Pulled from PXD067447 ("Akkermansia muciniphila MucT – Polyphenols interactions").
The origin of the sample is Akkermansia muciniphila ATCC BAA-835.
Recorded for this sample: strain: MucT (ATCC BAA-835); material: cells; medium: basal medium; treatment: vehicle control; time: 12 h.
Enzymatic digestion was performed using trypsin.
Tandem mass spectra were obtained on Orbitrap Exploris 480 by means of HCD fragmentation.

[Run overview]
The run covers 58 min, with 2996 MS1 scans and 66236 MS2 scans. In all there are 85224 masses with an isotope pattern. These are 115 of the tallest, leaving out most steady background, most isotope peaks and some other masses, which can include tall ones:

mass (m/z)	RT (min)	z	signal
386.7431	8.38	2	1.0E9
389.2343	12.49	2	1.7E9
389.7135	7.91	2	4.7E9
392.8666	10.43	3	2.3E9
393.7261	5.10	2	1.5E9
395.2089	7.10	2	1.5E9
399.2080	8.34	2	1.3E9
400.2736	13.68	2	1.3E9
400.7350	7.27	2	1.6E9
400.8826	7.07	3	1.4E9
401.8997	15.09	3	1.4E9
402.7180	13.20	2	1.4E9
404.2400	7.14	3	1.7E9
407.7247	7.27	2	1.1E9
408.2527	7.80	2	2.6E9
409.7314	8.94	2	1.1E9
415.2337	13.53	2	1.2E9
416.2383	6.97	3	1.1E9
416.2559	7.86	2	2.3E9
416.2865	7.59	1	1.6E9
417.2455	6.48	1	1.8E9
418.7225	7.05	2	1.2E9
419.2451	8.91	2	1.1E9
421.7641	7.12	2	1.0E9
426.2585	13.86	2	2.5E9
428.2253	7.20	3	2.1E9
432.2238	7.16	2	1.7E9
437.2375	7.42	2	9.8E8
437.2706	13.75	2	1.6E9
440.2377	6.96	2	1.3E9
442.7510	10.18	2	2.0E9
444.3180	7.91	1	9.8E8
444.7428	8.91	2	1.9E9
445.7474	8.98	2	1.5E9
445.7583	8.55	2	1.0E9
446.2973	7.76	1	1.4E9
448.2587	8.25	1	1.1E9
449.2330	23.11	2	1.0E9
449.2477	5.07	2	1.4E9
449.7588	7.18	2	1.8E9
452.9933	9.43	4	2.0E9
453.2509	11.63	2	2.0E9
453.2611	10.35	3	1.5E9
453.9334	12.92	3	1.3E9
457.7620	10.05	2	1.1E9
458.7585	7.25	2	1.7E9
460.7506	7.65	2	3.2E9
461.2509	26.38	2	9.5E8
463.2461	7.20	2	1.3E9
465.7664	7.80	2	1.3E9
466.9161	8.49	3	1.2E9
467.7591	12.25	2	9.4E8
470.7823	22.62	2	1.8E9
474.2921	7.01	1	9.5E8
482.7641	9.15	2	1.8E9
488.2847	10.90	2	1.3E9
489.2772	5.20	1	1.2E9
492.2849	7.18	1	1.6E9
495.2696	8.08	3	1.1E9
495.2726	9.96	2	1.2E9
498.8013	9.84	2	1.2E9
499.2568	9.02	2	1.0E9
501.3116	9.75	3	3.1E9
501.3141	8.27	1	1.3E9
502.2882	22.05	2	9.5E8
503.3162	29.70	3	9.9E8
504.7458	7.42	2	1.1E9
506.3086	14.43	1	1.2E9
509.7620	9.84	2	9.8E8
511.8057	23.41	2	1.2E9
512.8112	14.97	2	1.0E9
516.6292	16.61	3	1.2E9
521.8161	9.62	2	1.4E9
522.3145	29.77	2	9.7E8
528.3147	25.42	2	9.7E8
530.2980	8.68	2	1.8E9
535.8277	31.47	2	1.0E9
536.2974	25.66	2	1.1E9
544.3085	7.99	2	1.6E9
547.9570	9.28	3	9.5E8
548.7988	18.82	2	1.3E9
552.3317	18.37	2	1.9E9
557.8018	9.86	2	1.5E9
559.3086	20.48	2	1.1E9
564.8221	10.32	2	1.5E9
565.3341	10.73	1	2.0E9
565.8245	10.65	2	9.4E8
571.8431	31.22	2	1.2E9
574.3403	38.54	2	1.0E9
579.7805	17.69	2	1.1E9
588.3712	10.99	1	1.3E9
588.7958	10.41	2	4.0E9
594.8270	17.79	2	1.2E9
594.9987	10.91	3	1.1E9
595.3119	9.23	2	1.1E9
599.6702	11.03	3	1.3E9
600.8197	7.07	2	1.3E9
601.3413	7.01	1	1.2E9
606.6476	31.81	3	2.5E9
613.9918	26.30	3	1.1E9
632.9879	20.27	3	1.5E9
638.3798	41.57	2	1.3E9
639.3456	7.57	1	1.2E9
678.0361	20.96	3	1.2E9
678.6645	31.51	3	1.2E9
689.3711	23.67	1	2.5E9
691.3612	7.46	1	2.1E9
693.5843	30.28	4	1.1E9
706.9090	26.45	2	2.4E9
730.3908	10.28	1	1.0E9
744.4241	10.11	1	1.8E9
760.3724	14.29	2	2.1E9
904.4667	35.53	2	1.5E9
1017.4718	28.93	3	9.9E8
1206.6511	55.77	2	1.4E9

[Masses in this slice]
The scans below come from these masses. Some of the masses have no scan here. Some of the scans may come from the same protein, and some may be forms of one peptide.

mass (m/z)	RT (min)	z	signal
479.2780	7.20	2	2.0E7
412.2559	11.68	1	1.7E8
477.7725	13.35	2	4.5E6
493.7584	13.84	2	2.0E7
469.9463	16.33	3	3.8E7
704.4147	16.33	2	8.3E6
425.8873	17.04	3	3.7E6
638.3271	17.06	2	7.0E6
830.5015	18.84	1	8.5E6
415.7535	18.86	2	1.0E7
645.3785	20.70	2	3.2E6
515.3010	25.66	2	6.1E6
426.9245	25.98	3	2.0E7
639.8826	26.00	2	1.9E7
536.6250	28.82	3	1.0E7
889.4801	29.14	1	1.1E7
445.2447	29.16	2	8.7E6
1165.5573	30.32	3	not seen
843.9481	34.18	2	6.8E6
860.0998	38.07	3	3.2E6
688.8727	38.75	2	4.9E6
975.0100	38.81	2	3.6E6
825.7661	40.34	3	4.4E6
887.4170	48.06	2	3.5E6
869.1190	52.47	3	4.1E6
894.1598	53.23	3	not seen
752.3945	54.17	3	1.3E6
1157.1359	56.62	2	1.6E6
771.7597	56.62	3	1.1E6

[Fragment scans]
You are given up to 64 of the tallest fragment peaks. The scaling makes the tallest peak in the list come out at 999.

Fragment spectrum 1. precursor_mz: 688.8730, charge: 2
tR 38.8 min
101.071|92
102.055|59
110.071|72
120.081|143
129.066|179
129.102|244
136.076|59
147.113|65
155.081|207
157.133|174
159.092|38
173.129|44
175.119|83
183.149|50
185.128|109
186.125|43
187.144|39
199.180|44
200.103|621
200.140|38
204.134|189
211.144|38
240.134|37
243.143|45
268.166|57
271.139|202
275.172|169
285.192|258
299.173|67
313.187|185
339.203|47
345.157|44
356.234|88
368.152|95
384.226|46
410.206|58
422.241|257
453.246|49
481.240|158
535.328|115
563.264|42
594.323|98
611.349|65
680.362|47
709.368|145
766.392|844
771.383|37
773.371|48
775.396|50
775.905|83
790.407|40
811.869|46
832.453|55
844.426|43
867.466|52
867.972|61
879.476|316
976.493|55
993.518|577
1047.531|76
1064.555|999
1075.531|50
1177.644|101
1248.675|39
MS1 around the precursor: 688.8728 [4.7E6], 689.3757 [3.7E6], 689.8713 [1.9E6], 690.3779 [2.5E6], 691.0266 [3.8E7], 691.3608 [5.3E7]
Peptide candidates: {"GAAIANLGC(pam)LFAGK": "likely"}
Interpreted peaks: y(1) (147.113), y(2) (204.134), y(3) (275.172), y(4) (422.241), y(5) (535.328), y(6) (709.368), y(7) (766.392), y(8) (879.476), y(9) (993.518), y(10) (1064.555), y(11) (1177.644), y(12) (1248.675), b(2) (129.066), b(3) (200.103), b(4) (313.187), b(5) (384.226), b(7) (611.349), y(1)-H2O (129.102), y(2)-H2O (186.125), y(9)-NH3 (976.493), y(10)-NH3 (1047.531), b(6)-NH3 (481.240), b(7)-NH3 (594.323), a(2) (101.071), a(4) (285.192), precursor-NH3++ (680.362), int(AI-CO) (157.133), int(AI) (185.128), int(IAN) (299.173), int(LGC(pam)) (345.157), Imm-F (120.081)

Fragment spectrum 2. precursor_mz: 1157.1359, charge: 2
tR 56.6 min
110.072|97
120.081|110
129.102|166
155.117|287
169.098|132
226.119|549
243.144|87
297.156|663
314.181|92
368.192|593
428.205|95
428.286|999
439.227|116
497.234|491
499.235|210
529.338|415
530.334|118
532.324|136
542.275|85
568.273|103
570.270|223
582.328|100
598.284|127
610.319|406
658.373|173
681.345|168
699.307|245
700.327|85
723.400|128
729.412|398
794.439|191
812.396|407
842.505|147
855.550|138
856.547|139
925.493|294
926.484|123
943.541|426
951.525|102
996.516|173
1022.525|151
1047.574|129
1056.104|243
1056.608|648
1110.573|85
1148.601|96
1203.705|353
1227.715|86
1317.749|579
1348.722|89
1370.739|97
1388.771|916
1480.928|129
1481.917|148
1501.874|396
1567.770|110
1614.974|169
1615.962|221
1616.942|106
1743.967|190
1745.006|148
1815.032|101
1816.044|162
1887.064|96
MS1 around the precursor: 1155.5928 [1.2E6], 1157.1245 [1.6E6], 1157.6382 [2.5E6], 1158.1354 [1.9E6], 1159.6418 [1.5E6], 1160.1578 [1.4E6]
Peptide candidates: {"MAPQAAELLANFITLAETPALK": "near certain"}
Interpreted peaks: y(4) (428.286), y(5) (529.338), y(6) (658.373), y(7) (729.412), y(8) (842.505), y(9) (943.541), y(11) (1203.705), y(12) (1317.749), y(13) (1388.771), y(14) (1501.874), y(15) (1614.974), y(16) (1743.967), y(17) (1815.032), y(20)++ (1056.104), b(4) (428.205), b(5) (499.235), b(6) (570.270), b(7) (699.307), b(8) (812.396), b(9) (925.493), b(10) (996.516), b(11) (1110.573), b(13) (1370.739), y(1)-H2O (129.102), y(20)-NH3++ (1047.574), a(6) (542.275), precursor-NH3++ (1148.601), int(AP) (169.098), int(PQ) (226.119), int(APQ) (297.156), int(APQA) (368.192), int(PQAAE) (497.234), int(PQAAEL) (610.319), Imm-F (120.081), y(17) isotope (1816.044)

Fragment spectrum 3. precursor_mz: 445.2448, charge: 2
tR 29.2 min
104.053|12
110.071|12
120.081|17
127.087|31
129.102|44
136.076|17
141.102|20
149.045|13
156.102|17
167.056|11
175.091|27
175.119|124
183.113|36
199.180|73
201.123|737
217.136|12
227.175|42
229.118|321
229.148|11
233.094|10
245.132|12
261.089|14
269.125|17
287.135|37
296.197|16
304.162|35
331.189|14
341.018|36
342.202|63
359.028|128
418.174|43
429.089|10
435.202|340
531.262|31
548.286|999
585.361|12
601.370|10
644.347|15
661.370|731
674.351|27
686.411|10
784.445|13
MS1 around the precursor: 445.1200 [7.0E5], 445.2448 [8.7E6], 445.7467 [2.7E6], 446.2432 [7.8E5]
Peptide candidates: {"DLILMER": "near certain"}
Interpreted peaks: y(1) (175.119), y(2) (304.162), y(3) (435.202), y(4) (548.286), y(5) (661.370), y(5)++ (331.189), b(2) (229.118), b(3) (342.202), y(2)-NH3 (287.135), y(3)-NH3 (418.174), y(4)-NH3 (531.262), y(5)-NH3 (644.347), a(2) (201.123), int(LI-CO) (199.180), int(LM-CO) (217.136), int(LI) (227.175), int(ME-CO) (233.094), int(LM) (245.132), int(ME) (261.089), Imm-M (104.053)

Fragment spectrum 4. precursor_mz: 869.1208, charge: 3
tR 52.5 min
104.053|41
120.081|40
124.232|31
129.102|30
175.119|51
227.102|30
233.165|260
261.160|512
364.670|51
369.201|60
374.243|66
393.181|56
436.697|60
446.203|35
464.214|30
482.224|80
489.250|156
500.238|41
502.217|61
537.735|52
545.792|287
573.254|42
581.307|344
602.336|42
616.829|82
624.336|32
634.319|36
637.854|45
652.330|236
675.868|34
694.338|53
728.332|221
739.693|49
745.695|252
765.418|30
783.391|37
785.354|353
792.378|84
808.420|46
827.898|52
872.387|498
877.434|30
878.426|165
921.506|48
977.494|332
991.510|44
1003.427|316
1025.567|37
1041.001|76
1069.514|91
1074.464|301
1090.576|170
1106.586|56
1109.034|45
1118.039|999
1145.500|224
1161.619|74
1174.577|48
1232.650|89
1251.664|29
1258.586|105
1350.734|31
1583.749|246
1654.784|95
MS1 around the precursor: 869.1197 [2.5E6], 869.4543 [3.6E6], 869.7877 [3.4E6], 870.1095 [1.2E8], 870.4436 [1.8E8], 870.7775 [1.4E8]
Peptide candidates: {"ITITAEGKDEQEALNALEDLIYR": "toss-up"}
Interpreted peaks: y(1) (175.119), y(6) (808.420), y(7) (921.506), y(9) (1106.586), b(20)-NH3++ (1069.514)
Another precursor seems to contribute: LFIPGPTEVAPEVLAAMSGPMMGHR (3+, m/z 870.11): b(2) (261.160), y(3) (369.201), b(3) (374.243), y(4) (500.238), y(6) (728.332), y(7) (785.354), y(8) (872.387), y(9) (1003.427), b(10) (1025.567), y(10) (1074.464), y(11) (1145.500), b(12) (1251.664), y(12) (1258.586), b(13) (1350.734), y(15) (1583.749), y(16) (1654.784)

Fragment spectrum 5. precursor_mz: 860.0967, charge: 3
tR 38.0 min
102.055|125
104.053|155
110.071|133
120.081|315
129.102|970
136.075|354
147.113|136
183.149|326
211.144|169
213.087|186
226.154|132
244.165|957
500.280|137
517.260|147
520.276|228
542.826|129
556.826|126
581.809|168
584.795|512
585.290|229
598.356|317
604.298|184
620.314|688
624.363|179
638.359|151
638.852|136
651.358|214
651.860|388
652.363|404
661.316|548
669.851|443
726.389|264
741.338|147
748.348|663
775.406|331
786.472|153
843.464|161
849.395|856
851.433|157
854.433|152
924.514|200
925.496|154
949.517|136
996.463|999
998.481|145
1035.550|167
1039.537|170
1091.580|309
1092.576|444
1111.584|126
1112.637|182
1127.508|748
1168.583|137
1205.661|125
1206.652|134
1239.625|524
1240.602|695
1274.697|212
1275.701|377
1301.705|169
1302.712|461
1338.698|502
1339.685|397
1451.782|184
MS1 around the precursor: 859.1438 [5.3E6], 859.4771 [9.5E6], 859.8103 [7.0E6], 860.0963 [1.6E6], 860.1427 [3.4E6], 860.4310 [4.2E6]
Peptide candidates: {"KLGLDAPTGADEAVLMFTSGSSGEPK": "near certain"}
Interpreted peaks: y(1) (147.113), y(2) (244.165), y(5) (517.260), y(6) (604.298), y(7) (661.316), y(8) (748.348), y(9) (849.395), y(10) (996.463), y(11) (1127.508), y(12) (1240.602), b(6) (598.356), b(10) (924.514), b(11) (1039.537), b(11)++ (520.276), b(12) (1168.583), b(12)++ (584.795), b(13) (1239.625), b(13)++ (620.314), b(14) (1338.698), b(14)++ (669.851), b(15) (1451.782), b(15)++ (726.389), y(1)-H2O (129.102), y(2)-H2O (226.154), Imm-E (102.055), Imm-M (104.053), Imm-F (120.081)

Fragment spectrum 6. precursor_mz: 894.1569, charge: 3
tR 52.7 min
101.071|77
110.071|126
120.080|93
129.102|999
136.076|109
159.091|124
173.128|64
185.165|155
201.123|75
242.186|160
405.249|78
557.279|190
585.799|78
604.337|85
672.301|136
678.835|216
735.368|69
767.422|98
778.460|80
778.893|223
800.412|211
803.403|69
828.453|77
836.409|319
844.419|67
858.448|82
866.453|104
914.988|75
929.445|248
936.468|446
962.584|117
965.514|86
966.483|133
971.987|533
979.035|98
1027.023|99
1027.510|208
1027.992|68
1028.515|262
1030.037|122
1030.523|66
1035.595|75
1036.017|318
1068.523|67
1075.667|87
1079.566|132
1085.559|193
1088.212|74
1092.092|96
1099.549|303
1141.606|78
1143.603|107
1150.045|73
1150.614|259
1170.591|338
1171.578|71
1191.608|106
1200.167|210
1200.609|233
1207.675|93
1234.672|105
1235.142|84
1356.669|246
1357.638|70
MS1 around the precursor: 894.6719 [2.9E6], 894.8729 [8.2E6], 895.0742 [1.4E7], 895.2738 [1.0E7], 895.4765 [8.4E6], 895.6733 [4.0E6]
Peptide candidates: {"VIDGIDDTTLTYGQLLAISVAFAKR": "toss-up"}
Interpreted peaks: y(7) (778.460), y(9) (962.584), y(10) (1075.667), y(20)++ (1092.092), y(23)++ (1234.672), a(2) (185.165), Imm-Q (101.071), Imm-F (120.080), Imm-Y (136.076)

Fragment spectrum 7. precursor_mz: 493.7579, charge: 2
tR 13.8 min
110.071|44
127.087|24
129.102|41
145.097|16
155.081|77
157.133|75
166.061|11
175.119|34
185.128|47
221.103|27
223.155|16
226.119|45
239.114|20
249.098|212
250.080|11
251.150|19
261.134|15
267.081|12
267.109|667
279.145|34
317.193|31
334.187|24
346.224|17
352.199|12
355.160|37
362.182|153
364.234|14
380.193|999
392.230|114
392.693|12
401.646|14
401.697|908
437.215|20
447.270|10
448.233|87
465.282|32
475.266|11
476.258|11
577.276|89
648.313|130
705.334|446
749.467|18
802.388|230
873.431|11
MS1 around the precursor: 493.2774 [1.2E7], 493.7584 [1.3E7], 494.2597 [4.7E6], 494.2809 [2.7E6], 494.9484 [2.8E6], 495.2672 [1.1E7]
Peptide candidates: {"LAPGAEMAAR": "near certain"}
Interpreted peaks: y(1) (175.119), y(3) (317.193), y(4) (448.233), y(5) (577.276), y(6) (648.313), y(7) (705.334), y(8) (802.388), y(8)++ (401.697), y(9) (873.431), y(9)++ (437.215), b(2) (185.128), y(8)-H2O++ (392.693), b(5)-H2O (392.230), a(2) (157.133), int(PG-CO) (127.087), int(PG) (155.081), int(APG) (226.119), int(PGAE) (355.160)

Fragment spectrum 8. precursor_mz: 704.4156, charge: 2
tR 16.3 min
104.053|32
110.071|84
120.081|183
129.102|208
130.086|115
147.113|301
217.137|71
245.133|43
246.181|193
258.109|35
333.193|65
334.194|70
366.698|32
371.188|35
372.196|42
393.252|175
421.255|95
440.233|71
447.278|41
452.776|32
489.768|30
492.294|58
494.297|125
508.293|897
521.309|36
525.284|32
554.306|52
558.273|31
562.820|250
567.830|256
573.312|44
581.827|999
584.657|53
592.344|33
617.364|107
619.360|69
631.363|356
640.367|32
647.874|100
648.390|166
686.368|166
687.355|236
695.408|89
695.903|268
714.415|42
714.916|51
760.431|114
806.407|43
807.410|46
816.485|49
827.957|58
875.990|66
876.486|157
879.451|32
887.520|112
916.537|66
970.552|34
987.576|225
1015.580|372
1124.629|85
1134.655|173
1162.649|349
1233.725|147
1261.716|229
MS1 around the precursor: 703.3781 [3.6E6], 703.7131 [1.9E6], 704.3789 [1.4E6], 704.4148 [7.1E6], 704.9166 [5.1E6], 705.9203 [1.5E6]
Peptide candidates: {"LGIHARPAAQFVK": "near certain"}
Interpreted peaks: y(1) (147.113), y(2) (246.181), y(3) (393.252), y(4) (521.309), y(5) (592.344), y(7) (760.431), y(8) (916.537), y(9) (987.576), y(9)++ (494.297), y(10) (1124.629), y(10)++ (562.820), y(11)++ (619.360), y(12)++ (647.874), b(4) (421.255), b(5) (492.294), b(6) (648.390), b(8) (816.485), b(9) (887.520), b(10) (1015.580), b(10)++ (508.293), b(11) (1162.649), b(11)++ (581.827), b(12) (1261.716), b(12)++ (631.363), y(1)-H2O (129.102), y(1)-NH3 (130.086), y(9)-NH3 (970.552), y(10)-NH3++ (554.306), b(11)-NH3++ (573.312), a(11) (1134.655), a(12) (1233.725), precursor-H2O++ (695.408), precursor-NH3++ (695.903), Imm-H (110.071), Imm-F (120.081)

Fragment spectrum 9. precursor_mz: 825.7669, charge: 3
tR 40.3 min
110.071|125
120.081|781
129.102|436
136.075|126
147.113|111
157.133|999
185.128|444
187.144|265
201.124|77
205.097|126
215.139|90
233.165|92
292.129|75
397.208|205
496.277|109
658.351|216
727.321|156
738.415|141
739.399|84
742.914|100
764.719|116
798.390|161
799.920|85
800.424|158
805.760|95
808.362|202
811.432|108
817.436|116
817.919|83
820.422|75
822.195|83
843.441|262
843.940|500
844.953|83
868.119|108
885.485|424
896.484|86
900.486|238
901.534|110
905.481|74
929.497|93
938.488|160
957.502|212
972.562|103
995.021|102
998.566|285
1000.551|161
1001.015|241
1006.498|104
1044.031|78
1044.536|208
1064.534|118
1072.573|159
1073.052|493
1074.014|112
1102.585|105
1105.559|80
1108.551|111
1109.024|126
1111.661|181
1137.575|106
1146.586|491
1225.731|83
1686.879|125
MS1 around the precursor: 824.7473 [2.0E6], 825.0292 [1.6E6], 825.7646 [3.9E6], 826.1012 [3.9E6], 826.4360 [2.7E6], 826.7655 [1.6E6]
Peptide candidates: {"AIFGSSNLSDSGDLLIFNKVSYK": "near certain"}
Interpreted peaks: y(1) (147.113), y(3) (397.208), y(4) (496.277), y(6) (738.415), y(7) (885.485), y(8) (998.566), y(9) (1111.661), y(14)++ (799.920), y(15)++ (843.441), y(19)++ (1044.031), b(2) (185.128), y(1)-H2O (129.102), y(21)-NH3++ (1137.575), a(2) (157.133), int(FGS) (292.129), Imm-F (120.081), Imm-Y (136.075), y(14)++ isotope (800.424), y(15)++ isotope (843.940)

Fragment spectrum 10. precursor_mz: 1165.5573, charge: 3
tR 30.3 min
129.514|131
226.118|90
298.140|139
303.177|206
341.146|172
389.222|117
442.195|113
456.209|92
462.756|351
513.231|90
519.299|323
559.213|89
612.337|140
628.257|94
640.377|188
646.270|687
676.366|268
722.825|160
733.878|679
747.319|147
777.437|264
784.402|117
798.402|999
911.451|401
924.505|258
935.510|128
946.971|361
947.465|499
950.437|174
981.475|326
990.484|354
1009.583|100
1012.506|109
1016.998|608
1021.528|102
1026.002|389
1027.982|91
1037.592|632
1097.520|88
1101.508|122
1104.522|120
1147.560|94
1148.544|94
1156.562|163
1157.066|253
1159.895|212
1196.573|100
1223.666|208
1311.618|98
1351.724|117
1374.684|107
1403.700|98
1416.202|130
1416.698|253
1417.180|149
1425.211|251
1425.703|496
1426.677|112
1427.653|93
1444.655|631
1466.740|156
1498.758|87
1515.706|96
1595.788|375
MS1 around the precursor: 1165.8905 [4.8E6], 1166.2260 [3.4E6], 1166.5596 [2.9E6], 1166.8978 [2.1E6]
Peptide candidates: {"RIQLEHFIWQDEPEASAPENGKTATPDQTAD": "near certain"}
Interpreted peaks: y(6) (646.270), y(7) (747.319), y(11) (1104.522), y(14) (1444.655), y(14)++ (722.825), y(15) (1515.706), y(19)++ (950.437), b(5) (640.377), b(6) (777.437), b(6)++ (389.222), b(7) (924.505), b(7)++ (462.756), b(8) (1037.592), b(8)++ (519.299), b(9) (1223.666), b(9)++ (612.337), b(10) (1351.724), b(10)++ (676.366), b(11) (1466.740), b(11)++ (733.878), b(12) (1595.788), b(12)++ (798.402), b(14)++ (911.451), b(15)++ (946.971), b(16)++ (990.484), b(17)++ (1026.002), b(24)++ (1374.684), b(25)++ (1425.211), y(6)-H2O (628.257), b(16)-H2O++ (981.475), b(17)-H2O++ (1016.998), b(25)-H2O++ (1416.202), b(25)-NH3++ (1416.698), precursor-NH3+++ (1159.895), int(PEA) (298.140), int(PEN) (341.146), int(TPDQ) (442.195), int(PEASA) (456.209), int(PDQTA) (513.231), int(WQDE) (559.213), b(15)++ isotope (947.465), b(25)++ isotope (1425.703)

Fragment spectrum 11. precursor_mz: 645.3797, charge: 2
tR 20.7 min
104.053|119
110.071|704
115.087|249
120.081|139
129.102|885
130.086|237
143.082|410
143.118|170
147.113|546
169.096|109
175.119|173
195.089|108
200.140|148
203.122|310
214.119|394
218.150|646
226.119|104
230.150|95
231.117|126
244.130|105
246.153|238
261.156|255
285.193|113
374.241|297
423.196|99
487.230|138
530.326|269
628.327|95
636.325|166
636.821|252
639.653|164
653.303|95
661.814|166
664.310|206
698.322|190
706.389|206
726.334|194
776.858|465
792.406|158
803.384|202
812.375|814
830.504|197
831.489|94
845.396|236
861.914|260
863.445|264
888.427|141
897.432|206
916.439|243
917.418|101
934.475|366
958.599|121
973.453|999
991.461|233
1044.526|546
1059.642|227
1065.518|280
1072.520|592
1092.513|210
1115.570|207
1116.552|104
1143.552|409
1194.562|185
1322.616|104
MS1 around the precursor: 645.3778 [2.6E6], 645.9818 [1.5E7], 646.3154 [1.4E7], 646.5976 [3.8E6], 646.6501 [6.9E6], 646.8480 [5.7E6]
Peptide candidates: {"MVTKELTIINK": "near certain"}
Interpreted peaks: y(1) (147.113), y(2) (261.156), y(3) (374.241), y(7) (830.504), y(8) (958.599), y(9) (1059.642), y(9)++ (530.326), b(2) (231.117), y(1)-H2O (129.102), y(1)-NH3 (130.086), y(2)-NH3 (244.130), a(2) (203.122), Imm-M (104.053)
Another precursor seems to contribute: AAAVATEQEMAAKTQEMR (3+, m/z 645.98): b(2) (143.082), y(1) (175.119), b(3) (214.119), y(5) (664.310), y(6) (792.406), y(7) (863.445), y(8) (934.475), y(9) (1065.518), y(10) (1194.562), y(11) (1322.616)

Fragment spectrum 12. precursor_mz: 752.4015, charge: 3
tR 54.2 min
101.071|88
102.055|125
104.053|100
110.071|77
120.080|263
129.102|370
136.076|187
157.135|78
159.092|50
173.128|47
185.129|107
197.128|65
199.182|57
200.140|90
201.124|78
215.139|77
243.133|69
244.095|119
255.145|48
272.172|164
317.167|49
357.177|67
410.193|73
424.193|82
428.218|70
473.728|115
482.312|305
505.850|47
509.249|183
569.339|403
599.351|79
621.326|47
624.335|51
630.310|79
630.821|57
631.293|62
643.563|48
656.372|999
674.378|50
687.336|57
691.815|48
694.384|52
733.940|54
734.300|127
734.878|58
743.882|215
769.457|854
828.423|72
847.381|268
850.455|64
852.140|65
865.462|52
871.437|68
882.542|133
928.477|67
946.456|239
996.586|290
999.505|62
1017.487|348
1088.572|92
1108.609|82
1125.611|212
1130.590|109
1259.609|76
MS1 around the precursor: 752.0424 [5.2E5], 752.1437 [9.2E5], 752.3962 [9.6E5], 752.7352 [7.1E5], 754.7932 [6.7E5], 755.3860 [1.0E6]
Peptide candidates: {"MGKADQCIVALENLLSSPLPR": "near certain"}
Interpreted peaks: y(2) (272.172), y(4) (482.312), y(5) (569.339), y(6) (656.372), y(7) (769.457), y(8) (882.542), y(9) (996.586), y(10) (1125.611), b(3) (317.167), b(6) (631.293), b(7) (734.300), b(8) (847.381), b(8)++ (424.193), b(9) (946.456), b(9)++ (473.728), b(10) (1017.487), b(10)++ (509.249), b(11) (1130.590), b(12) (1259.609), b(12)++ (630.310), b(13)++ (687.336), b(14)++ (743.882), y(2)-NH3 (255.145), y(10)-NH3 (1108.609), b(14)-H2O++ (734.878), int(AL-CO) (157.135), int(LS-CO) (173.128), int(AL) (185.129), int(KA) (200.140), int(LS) (201.124), int(LE-CO) (215.139), int(LE) (243.133), int(DQ) (244.095), int(LEN) (357.177), int(ALEN) (428.218), Imm-Q (101.071), Imm-E (102.055), Imm-M (104.053)

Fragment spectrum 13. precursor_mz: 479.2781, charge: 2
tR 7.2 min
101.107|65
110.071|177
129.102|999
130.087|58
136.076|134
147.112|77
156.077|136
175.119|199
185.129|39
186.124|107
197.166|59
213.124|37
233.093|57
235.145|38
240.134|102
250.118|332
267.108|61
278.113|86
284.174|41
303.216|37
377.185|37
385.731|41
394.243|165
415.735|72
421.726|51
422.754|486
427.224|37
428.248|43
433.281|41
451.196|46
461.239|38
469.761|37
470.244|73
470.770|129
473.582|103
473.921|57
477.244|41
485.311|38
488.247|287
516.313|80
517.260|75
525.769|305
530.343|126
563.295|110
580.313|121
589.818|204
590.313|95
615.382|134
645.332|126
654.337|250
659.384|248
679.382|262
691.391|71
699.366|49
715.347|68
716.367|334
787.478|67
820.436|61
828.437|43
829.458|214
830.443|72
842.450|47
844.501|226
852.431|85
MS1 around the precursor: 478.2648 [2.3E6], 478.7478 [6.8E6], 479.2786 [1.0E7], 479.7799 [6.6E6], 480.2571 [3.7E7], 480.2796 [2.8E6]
Peptide candidates: {"KLAQTSGPR": "very likely"}
Interpreted peaks: y(1) (175.119), y(6) (645.332), y(7) (716.367), y(8) (829.458), a(1) (101.107), precursor-NH3++ (470.770)

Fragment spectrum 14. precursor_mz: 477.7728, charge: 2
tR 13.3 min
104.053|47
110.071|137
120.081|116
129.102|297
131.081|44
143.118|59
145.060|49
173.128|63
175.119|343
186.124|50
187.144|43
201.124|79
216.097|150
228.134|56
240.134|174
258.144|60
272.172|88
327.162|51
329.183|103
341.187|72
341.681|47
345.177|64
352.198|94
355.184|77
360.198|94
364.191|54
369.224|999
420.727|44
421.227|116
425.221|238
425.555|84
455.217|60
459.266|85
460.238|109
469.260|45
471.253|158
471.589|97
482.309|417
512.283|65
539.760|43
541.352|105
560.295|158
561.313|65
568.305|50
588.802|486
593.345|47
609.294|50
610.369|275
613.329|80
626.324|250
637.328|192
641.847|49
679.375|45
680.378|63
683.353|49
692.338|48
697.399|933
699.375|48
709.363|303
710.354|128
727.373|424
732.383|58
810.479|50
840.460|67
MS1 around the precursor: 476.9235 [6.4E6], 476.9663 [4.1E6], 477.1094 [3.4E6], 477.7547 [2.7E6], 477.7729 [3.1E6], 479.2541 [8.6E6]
Peptide candidates: {"GSISQIPPR": "near certain"}
Interpreted peaks: y(1) (175.119), y(2) (272.172), y(3) (369.224), y(4) (482.309), y(5) (610.369), y(6) (697.399), y(7) (810.479), b(2) (145.060), b(3) (258.144), b(4) (345.177), y(3)-NH3 (352.198), y(5)-NH3 (593.345), y(6)-NH3 (680.378), b(3)-H2O (240.134), b(4)-H2O (327.162), b(6)-H2O (568.305), precursor-NH3++ (469.260), int(SI-CO) (173.128), int(SI) (201.124), int(SQ) (216.097), int(ISQ) (329.183)

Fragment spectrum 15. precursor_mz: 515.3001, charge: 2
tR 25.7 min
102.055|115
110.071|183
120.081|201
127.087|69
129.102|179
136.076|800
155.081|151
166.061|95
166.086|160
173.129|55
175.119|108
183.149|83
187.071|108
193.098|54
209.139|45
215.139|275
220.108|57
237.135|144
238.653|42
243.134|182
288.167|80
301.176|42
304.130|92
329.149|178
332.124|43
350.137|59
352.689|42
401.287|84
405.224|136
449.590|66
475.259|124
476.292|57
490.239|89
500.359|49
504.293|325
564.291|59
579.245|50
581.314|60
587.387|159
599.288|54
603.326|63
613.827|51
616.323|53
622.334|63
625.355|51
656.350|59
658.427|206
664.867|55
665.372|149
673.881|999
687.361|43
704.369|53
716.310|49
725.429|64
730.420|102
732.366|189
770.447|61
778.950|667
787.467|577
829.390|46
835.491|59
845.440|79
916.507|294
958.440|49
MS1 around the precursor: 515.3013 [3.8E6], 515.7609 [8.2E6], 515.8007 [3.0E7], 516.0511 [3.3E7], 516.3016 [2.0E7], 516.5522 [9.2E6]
Peptide candidates: {"IEEASVLLR": "near certain"}
Interpreted peaks: y(1) (175.119), y(3) (401.287), y(4) (500.359), y(5) (587.387), y(6) (658.427), y(7) (787.467), y(8) (916.507), b(2) (243.134), y(7)-NH3 (770.447), a(2) (215.139), Imm-E (102.055)
Another precursor seems to contribute: AFRDLELEKELHEEACK (4+, m/z 515.76): b(4) (490.239), y(5) (579.245), b(5) (603.326), b(6) (732.366), y(7) (829.390)

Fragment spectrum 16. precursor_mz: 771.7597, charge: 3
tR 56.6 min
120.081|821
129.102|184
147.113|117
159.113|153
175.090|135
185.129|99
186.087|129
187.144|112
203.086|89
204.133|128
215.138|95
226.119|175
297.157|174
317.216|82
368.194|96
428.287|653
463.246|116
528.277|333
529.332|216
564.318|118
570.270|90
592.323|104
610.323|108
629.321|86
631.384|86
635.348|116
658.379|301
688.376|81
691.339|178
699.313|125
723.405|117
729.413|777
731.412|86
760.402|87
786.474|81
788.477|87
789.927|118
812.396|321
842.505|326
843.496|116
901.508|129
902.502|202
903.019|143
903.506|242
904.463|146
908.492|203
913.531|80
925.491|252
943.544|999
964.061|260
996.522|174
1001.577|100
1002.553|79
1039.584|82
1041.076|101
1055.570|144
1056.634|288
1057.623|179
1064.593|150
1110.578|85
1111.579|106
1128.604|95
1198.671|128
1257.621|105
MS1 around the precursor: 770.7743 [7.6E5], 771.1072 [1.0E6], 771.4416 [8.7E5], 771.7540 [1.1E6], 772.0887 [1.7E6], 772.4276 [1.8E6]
Same neutral mass as scan 2, in a different charge state and at about the same time. Shared peaks include scan 2's b(10), b(11), y(4), y(5), y(6), y(7), y(8) and y(9).
Peptide candidates: {"MAPQAAELLANFITLAETPALK": "near certain"}
Interpreted peaks: y(1) (147.113), y(4) (428.287), y(5) (529.332), y(6) (658.379), y(7) (729.413), y(8) (842.505), y(9) (943.544), y(10) (1056.634), b(2) (203.086), b(6) (570.270), b(7) (699.313), b(8) (812.396), b(9) (925.491), b(10) (996.522), b(11) (1110.578), b(12) (1257.621), y(1)-H2O (129.102), y(10)-NH3 (1039.584), a(2) (175.090), int(LA) (185.129), int(AN) (186.087), int(IT-CO) (187.144), int(IT) (215.138), int(PQ) (226.119), int(APQ) (297.157), int(APQA) (368.194), int(PQAAEL) (610.323), Imm-F (120.081), b(11) isotope (1111.579)

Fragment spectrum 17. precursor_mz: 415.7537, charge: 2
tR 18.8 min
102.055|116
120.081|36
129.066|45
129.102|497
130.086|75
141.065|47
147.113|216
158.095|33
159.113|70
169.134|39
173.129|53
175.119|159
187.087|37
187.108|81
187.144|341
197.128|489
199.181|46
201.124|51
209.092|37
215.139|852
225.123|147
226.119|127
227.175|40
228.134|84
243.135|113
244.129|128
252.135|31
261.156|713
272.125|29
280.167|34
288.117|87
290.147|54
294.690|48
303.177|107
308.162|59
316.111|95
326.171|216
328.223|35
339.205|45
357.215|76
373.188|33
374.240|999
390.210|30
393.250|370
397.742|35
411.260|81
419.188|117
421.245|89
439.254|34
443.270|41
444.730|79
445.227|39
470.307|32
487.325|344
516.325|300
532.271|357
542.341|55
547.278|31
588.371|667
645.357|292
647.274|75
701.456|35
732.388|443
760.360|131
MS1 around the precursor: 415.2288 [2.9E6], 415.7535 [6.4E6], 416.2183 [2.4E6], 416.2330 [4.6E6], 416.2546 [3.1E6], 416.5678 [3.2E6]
Compared with scan 11, this peptide measures about 459.25 Da lighter. Recurring here: scan 11's y(1), y(2) and y(3).
Peptide candidates: {"ELTIINK": "near certain"}
Interpreted peaks: y(1) (147.113), y(2) (261.156), y(3) (374.240), y(4) (487.325), y(5) (588.371), y(5)++ (294.690), y(6) (701.456), b(2) (243.135), y(1)-H2O (129.102), y(1)-NH3 (130.086), y(2)-NH3 (244.129), y(3)-NH3 (357.215), b(2)-H2O (225.123), b(3)-H2O (326.171), b(4)-H2O (439.254), a(1) (102.055), a(2) (215.139), int(II-CO) (199.181), int(II) (227.175), int(IN) (228.134), int(LTI) (328.223)

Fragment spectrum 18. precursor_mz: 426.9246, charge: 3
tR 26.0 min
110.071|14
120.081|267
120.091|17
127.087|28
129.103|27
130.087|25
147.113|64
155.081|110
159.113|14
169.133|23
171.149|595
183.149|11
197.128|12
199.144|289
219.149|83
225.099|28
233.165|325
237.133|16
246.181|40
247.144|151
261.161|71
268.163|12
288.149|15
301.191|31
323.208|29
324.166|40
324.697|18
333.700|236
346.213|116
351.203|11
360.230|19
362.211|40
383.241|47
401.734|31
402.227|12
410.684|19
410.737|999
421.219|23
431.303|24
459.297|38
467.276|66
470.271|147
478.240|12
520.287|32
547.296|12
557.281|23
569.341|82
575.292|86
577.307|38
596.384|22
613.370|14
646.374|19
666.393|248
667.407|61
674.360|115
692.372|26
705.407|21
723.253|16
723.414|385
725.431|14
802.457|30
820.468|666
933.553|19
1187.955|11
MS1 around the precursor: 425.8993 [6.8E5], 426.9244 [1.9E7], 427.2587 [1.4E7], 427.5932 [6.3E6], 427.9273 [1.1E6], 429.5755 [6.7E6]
Peptide candidates: {"VVFLPGPVSHVK": "near certain"}
Interpreted peaks: y(1) (147.113), y(2) (246.181), y(3) (383.241), y(4) (470.271), y(5) (569.341), y(6) (666.393), y(6)++ (333.700), y(7) (723.414), y(7)++ (362.211), y(8) (820.468), y(8)++ (410.737), y(9) (933.553), y(9)++ (467.276), b(2) (199.144), b(3) (346.213), b(4) (459.297), b(6) (613.370), y(1)-H2O (129.103), y(1)-NH3 (130.087), y(6)-H2O++ (324.697), y(7)-H2O (705.407), y(8)-H2O (802.457), y(8)-H2O++ (401.734), y(8)-NH3++ (402.227), a(2) (171.149), a(4) (431.303), int(PG-CO) (127.087), int(PG) (155.081), int(PV-CO) (169.133), int(PV) (197.128), int(VF-CO) (219.149), int(SH) (225.099), int(FL-CO) (233.165), int(HV) (237.133), int(VF) (247.144), int(FL) (261.161), int(LPG) (268.163), int(VSH) (324.166), int(PGPV) (351.203), int(VFL) (360.230), int(PVSH) (421.219), int(PVSHV) (520.287), int(PGPVSH) (575.292), Imm-H (110.071), Imm-F (120.081)

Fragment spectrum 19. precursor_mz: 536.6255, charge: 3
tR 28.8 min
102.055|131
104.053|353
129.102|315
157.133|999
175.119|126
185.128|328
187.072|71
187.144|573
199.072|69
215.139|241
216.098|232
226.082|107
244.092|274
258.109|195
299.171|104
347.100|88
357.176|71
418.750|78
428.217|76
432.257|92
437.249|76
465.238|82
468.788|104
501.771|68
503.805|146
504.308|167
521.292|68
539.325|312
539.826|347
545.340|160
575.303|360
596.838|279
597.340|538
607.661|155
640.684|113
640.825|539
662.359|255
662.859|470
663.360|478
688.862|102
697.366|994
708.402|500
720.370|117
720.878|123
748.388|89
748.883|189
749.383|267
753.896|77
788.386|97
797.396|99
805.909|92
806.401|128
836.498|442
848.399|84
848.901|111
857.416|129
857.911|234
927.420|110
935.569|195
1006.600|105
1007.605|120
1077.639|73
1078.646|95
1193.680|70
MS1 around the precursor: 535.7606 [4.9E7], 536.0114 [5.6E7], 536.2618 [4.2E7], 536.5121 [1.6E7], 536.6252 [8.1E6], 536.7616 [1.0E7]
Peptide candidates: {"TLLMFEKELGRDR": "near certain"}
Interpreted peaks: y(1) (175.119), y(7)++ (437.249), y(8)++ (501.771), y(9)++ (575.303), y(10)++ (640.825), y(11)++ (697.366), b(2) (215.139), a(2) (187.144), Imm-E (102.055), Imm-M (104.053)
Another precursor seems to contribute: ALNECNGDMDAAVKYLREK (4+, m/z 535.76): b(2) (185.128), b(3) (299.171), b(4) (428.217), y(3) (432.257), y(4) (545.340), y(5) (708.402), y(6) (836.498), y(7) (935.569), y(8) (1006.600), y(9) (1077.639)

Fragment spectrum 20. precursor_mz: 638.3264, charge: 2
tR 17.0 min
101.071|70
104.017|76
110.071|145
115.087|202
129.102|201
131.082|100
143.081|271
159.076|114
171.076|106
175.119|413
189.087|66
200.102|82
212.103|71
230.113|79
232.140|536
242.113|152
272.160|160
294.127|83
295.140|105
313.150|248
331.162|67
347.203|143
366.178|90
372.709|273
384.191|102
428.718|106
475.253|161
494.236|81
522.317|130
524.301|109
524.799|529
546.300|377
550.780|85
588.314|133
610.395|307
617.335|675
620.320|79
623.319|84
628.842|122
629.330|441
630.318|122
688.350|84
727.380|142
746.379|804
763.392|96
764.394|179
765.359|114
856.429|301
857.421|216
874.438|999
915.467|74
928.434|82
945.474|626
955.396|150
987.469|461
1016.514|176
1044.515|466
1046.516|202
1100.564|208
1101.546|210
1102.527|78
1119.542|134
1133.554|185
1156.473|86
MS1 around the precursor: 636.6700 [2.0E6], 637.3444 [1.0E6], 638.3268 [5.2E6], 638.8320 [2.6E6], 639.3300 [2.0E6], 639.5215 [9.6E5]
Peptide candidates: {"SAIMERINEGR": "near certain"}
Interpreted peaks: y(1) (175.119), y(2) (232.140), y(5) (588.314), y(6)++ (372.709), b(2) (159.076), b(3) (272.160), b(6) (688.350), b(8) (915.467), b(9) (1044.515), b(10) (1101.546), y(6)-NH3 (727.380), y(7)-NH3 (856.429), y(7)-NH3++ (428.718), y(8)-NH3 (987.469), y(8)-NH3++ (494.236), y(9)-NH3++ (550.780), a(2) (131.082), a(9) (1016.514)

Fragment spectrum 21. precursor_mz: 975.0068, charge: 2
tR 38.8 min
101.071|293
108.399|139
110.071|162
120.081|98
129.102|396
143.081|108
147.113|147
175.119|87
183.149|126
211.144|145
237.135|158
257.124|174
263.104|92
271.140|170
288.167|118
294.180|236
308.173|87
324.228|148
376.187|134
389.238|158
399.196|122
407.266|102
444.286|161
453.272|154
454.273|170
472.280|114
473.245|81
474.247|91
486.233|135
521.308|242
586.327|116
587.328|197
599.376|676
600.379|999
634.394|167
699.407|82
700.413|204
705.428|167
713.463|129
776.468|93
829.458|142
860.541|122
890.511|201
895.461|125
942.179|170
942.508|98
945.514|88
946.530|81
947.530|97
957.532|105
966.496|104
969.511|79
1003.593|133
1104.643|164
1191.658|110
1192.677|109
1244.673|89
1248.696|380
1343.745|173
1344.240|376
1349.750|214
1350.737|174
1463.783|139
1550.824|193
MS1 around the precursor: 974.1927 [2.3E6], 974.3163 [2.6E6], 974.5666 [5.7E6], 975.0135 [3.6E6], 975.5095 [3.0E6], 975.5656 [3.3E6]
Peptide candidates: {"AAQQSNTGSTLNAALNIFK": "near certain"}
Interpreted peaks: y(1) (147.113), y(2) (294.180), y(3) (407.266), y(4) (521.308), y(5) (634.394), y(6) (705.428), y(7) (776.468), y(8) (890.511), y(9) (1003.593), y(10) (1104.643), y(11) (1191.658), y(12) (1248.696), y(13) (1349.750), y(14) (1463.783), y(15) (1550.824), b(2) (143.081), b(3) (271.140), b(4) (399.196), b(5) (486.233), y(1)-H2O (129.102), y(11)-H2O++ (587.328), y(17)-NH3++ (895.461), precursor-NH3++ (966.496), int(NAA) (257.124), Imm-Q (101.071), Imm-F (120.081)

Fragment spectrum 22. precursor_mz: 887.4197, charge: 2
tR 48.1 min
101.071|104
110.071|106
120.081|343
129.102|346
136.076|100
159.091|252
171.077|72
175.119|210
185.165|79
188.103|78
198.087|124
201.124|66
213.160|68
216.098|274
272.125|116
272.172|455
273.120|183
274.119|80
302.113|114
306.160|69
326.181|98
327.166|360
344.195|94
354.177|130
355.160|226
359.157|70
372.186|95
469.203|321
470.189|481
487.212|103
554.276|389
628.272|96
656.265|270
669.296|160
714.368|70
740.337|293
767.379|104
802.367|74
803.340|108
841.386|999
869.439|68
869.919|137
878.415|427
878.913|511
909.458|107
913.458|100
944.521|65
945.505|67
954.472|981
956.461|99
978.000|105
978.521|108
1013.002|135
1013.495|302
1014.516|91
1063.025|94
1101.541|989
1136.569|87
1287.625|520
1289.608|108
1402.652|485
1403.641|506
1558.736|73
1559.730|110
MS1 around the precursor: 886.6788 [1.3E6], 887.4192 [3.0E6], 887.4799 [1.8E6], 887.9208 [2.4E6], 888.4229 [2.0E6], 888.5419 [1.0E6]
Peptide candidates: {"QSGVDWFITADTFMR": "near certain"}
Interpreted peaks: y(1) (175.119), y(2) (306.160), y(4) (554.276), y(5) (669.296), y(6) (740.337), y(7) (841.386), y(8) (954.472), y(9) (1101.541), y(10) (1287.625), y(11) (1402.652), y(13) (1558.736), b(2) (216.098), b(3) (273.120), b(4) (372.186), b(5) (487.212), b(2)-H2O (198.087), b(4)-H2O (354.177), b(4)-NH3 (355.160), b(5)-H2O (469.203), b(5)-NH3 (470.189), b(6)-NH3 (656.265), b(7)-NH3 (803.340), a(1) (101.071), a(2) (188.103), a(4) (344.195), precursor-H2O++ (878.415), precursor-NH3++ (878.913), int(GVD) (272.125), int(DW-CO) (274.119), int(DW) (302.113), int(SGVD) (359.157), Imm-F (120.081), Imm-W (159.091), y(13) isotope (1559.730)

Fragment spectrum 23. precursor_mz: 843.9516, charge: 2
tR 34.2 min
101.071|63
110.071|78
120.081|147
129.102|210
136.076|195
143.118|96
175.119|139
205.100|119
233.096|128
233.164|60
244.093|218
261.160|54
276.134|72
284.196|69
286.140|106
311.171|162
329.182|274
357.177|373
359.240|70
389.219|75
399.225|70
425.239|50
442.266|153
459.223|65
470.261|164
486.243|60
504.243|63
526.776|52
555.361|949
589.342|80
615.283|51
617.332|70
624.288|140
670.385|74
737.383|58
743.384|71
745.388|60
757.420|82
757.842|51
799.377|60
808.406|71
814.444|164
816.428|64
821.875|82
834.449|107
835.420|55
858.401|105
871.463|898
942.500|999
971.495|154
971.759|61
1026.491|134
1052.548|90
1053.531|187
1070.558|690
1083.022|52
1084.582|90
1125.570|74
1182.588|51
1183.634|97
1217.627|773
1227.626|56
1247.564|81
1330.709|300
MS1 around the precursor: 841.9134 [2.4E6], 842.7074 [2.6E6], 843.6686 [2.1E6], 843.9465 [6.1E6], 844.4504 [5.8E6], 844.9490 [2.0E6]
Peptide candidates: {"ADGILFQAGGSDPVALR": "very likely"}
Interpreted peaks: y(1) (175.119), y(3) (359.240), y(5) (555.361), y(6) (670.385), y(7) (757.420), y(8) (814.444), y(9) (871.463), y(10) (942.500), y(11) (1070.558), y(12) (1217.627), y(13) (1330.709), b(3) (244.093), b(4) (357.177), b(5) (470.261), b(6) (617.332), b(7) (745.388), b(8) (816.428), y(11)-H2O (1052.548), y(11)-NH3 (1053.531), y(11)-H2O++ (526.776), a(4) (329.182), a(5) (442.266), int(LF-CO) (233.164), int(LF) (261.160), int(FQ) (276.134), int(GIL) (284.196), int(DGI) (286.140), int(LFQ) (389.219), int(DGIL) (399.225), Imm-Q (101.071), Imm-F (120.081)

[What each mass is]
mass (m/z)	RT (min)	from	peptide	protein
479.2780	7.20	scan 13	KLAQTSGPR	TPR repeat-containing protein (B2UNJ2)
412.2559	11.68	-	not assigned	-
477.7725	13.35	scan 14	GSISQIPPR	AMP-dependent synthetase and ligase (B2UMI2)
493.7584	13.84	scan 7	LAPGAEMAAR	AMP-dependent synthetase and ligase (B2UMI2)
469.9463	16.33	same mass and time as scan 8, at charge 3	LGIHARPAAQFVK	Phosphotransferase system, phosphocarrier protein HPr (B2UML9)
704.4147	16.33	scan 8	LGIHARPAAQFVK	Phosphotransferase system, phosphocarrier protein HPr (B2UML9)
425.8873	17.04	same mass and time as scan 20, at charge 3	SAIMERINEGR	AMP-dependent synthetase and ligase (B2UMI2)
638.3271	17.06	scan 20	SAIMERINEGR	AMP-dependent synthetase and ligase (B2UMI2)
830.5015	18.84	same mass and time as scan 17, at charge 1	ELTIINK	Phosphotransferase system, phosphocarrier protein HPr (B2UML9)
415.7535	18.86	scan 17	ELTIINK	Phosphotransferase system, phosphocarrier protein HPr (B2UML9)
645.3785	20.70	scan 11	MVTKELTIINK	Phosphotransferase system, phosphocarrier protein HPr (B2UML9)
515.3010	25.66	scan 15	IEEASVLLR	TPR repeat-containing protein (B2UNJ2)
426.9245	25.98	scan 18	VVFLPGPVSHVK	AMP-dependent synthetase and ligase (B2UMI2)
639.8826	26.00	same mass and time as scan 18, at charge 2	VVFLPGPVSHVK	AMP-dependent synthetase and ligase (B2UMI2)
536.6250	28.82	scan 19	TLLMFEKELGRDR	AMP-dependent synthetase and ligase (B2UMI2)
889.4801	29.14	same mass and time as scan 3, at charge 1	DLILMER	AMP-dependent synthetase and ligase (B2UMI2)
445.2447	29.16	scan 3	DLILMER	AMP-dependent synthetase and ligase (B2UMI2)
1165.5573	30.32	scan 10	RIQLEHFIWQDEPEASAPENGKTATPDQTAD	TPR repeat-containing protein (B2UNJ2)
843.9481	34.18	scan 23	ADGILFQAGGSDPVALR	AMP-dependent synthetase and ligase (B2UMI2)
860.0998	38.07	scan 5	KLGLDAPTGADEAVLMFTSGSSGEPK	AMP-dependent synthetase and ligase (B2UMI2)
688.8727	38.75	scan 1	GAAIANLGC(pam)LFAGK (uncertain)	AMP-dependent synthetase and ligase (B2UMI2), if the peptide is right
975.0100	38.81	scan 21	AAQQSNTGSTLNAALNIFK	TPR repeat-containing protein (B2UNJ2)
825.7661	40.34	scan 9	AIFGSSNLSDSGDLLIFNKVSYK	AMP-dependent synthetase and ligase (B2UMI2)
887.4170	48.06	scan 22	QSGVDWFITADTFMR	AMP-dependent synthetase and ligase (B2UMI2)
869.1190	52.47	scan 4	ITITAEGKDEQEALNALEDLIYR (uncertain)	Phosphotransferase system, phosphocarrier protein HPr (B2UML9), if the peptide is right
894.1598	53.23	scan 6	VIDGIDDTTLTYGQLLAISVAFAKR (uncertain)	AMP-dependent synthetase and ligase (B2UMI2), if the peptide is right
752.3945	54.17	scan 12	MGKADQCIVALENLLSSPLPR	TPR repeat-containing protein (B2UNJ2)
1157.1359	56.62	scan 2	MAPQAAELLANFITLAETPALK	TPR repeat-containing protein (B2UNJ2)
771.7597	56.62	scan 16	MAPQAAELLANFITLAETPALK	TPR repeat-containing protein (B2UNJ2)

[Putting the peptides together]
- Scans 2, 10, 12, 13, 15, 16 and 21: 6 peptides of TPR repeat-containing protein (Amuc_0466, B2UNJ2). These scans cover residues 512-533, 656-674, 689-718, 836-844 and 854-884 of its 884 residues.
- Scans 3, 5, 7, 9, 14, 18, 19, 20, 22 and 23: 10 peptides of AMP-dependent synthetase and ligase (Amuc_1720, B2UMI2). These scans cover residues 2-37, 61-88, 90-110, 155-164, 279-293, 305-311 and 338-363 of its 720 residues. Scans 1 and 6 may belong here too.
- Scans 8, 11 and 17: 3 peptides of Phosphotransferase system, phosphocarrier protein HPr (Amuc_1757, B2UML9). These scans cover residues 1-24 of its 88 residues. Scan 4 may belong here too.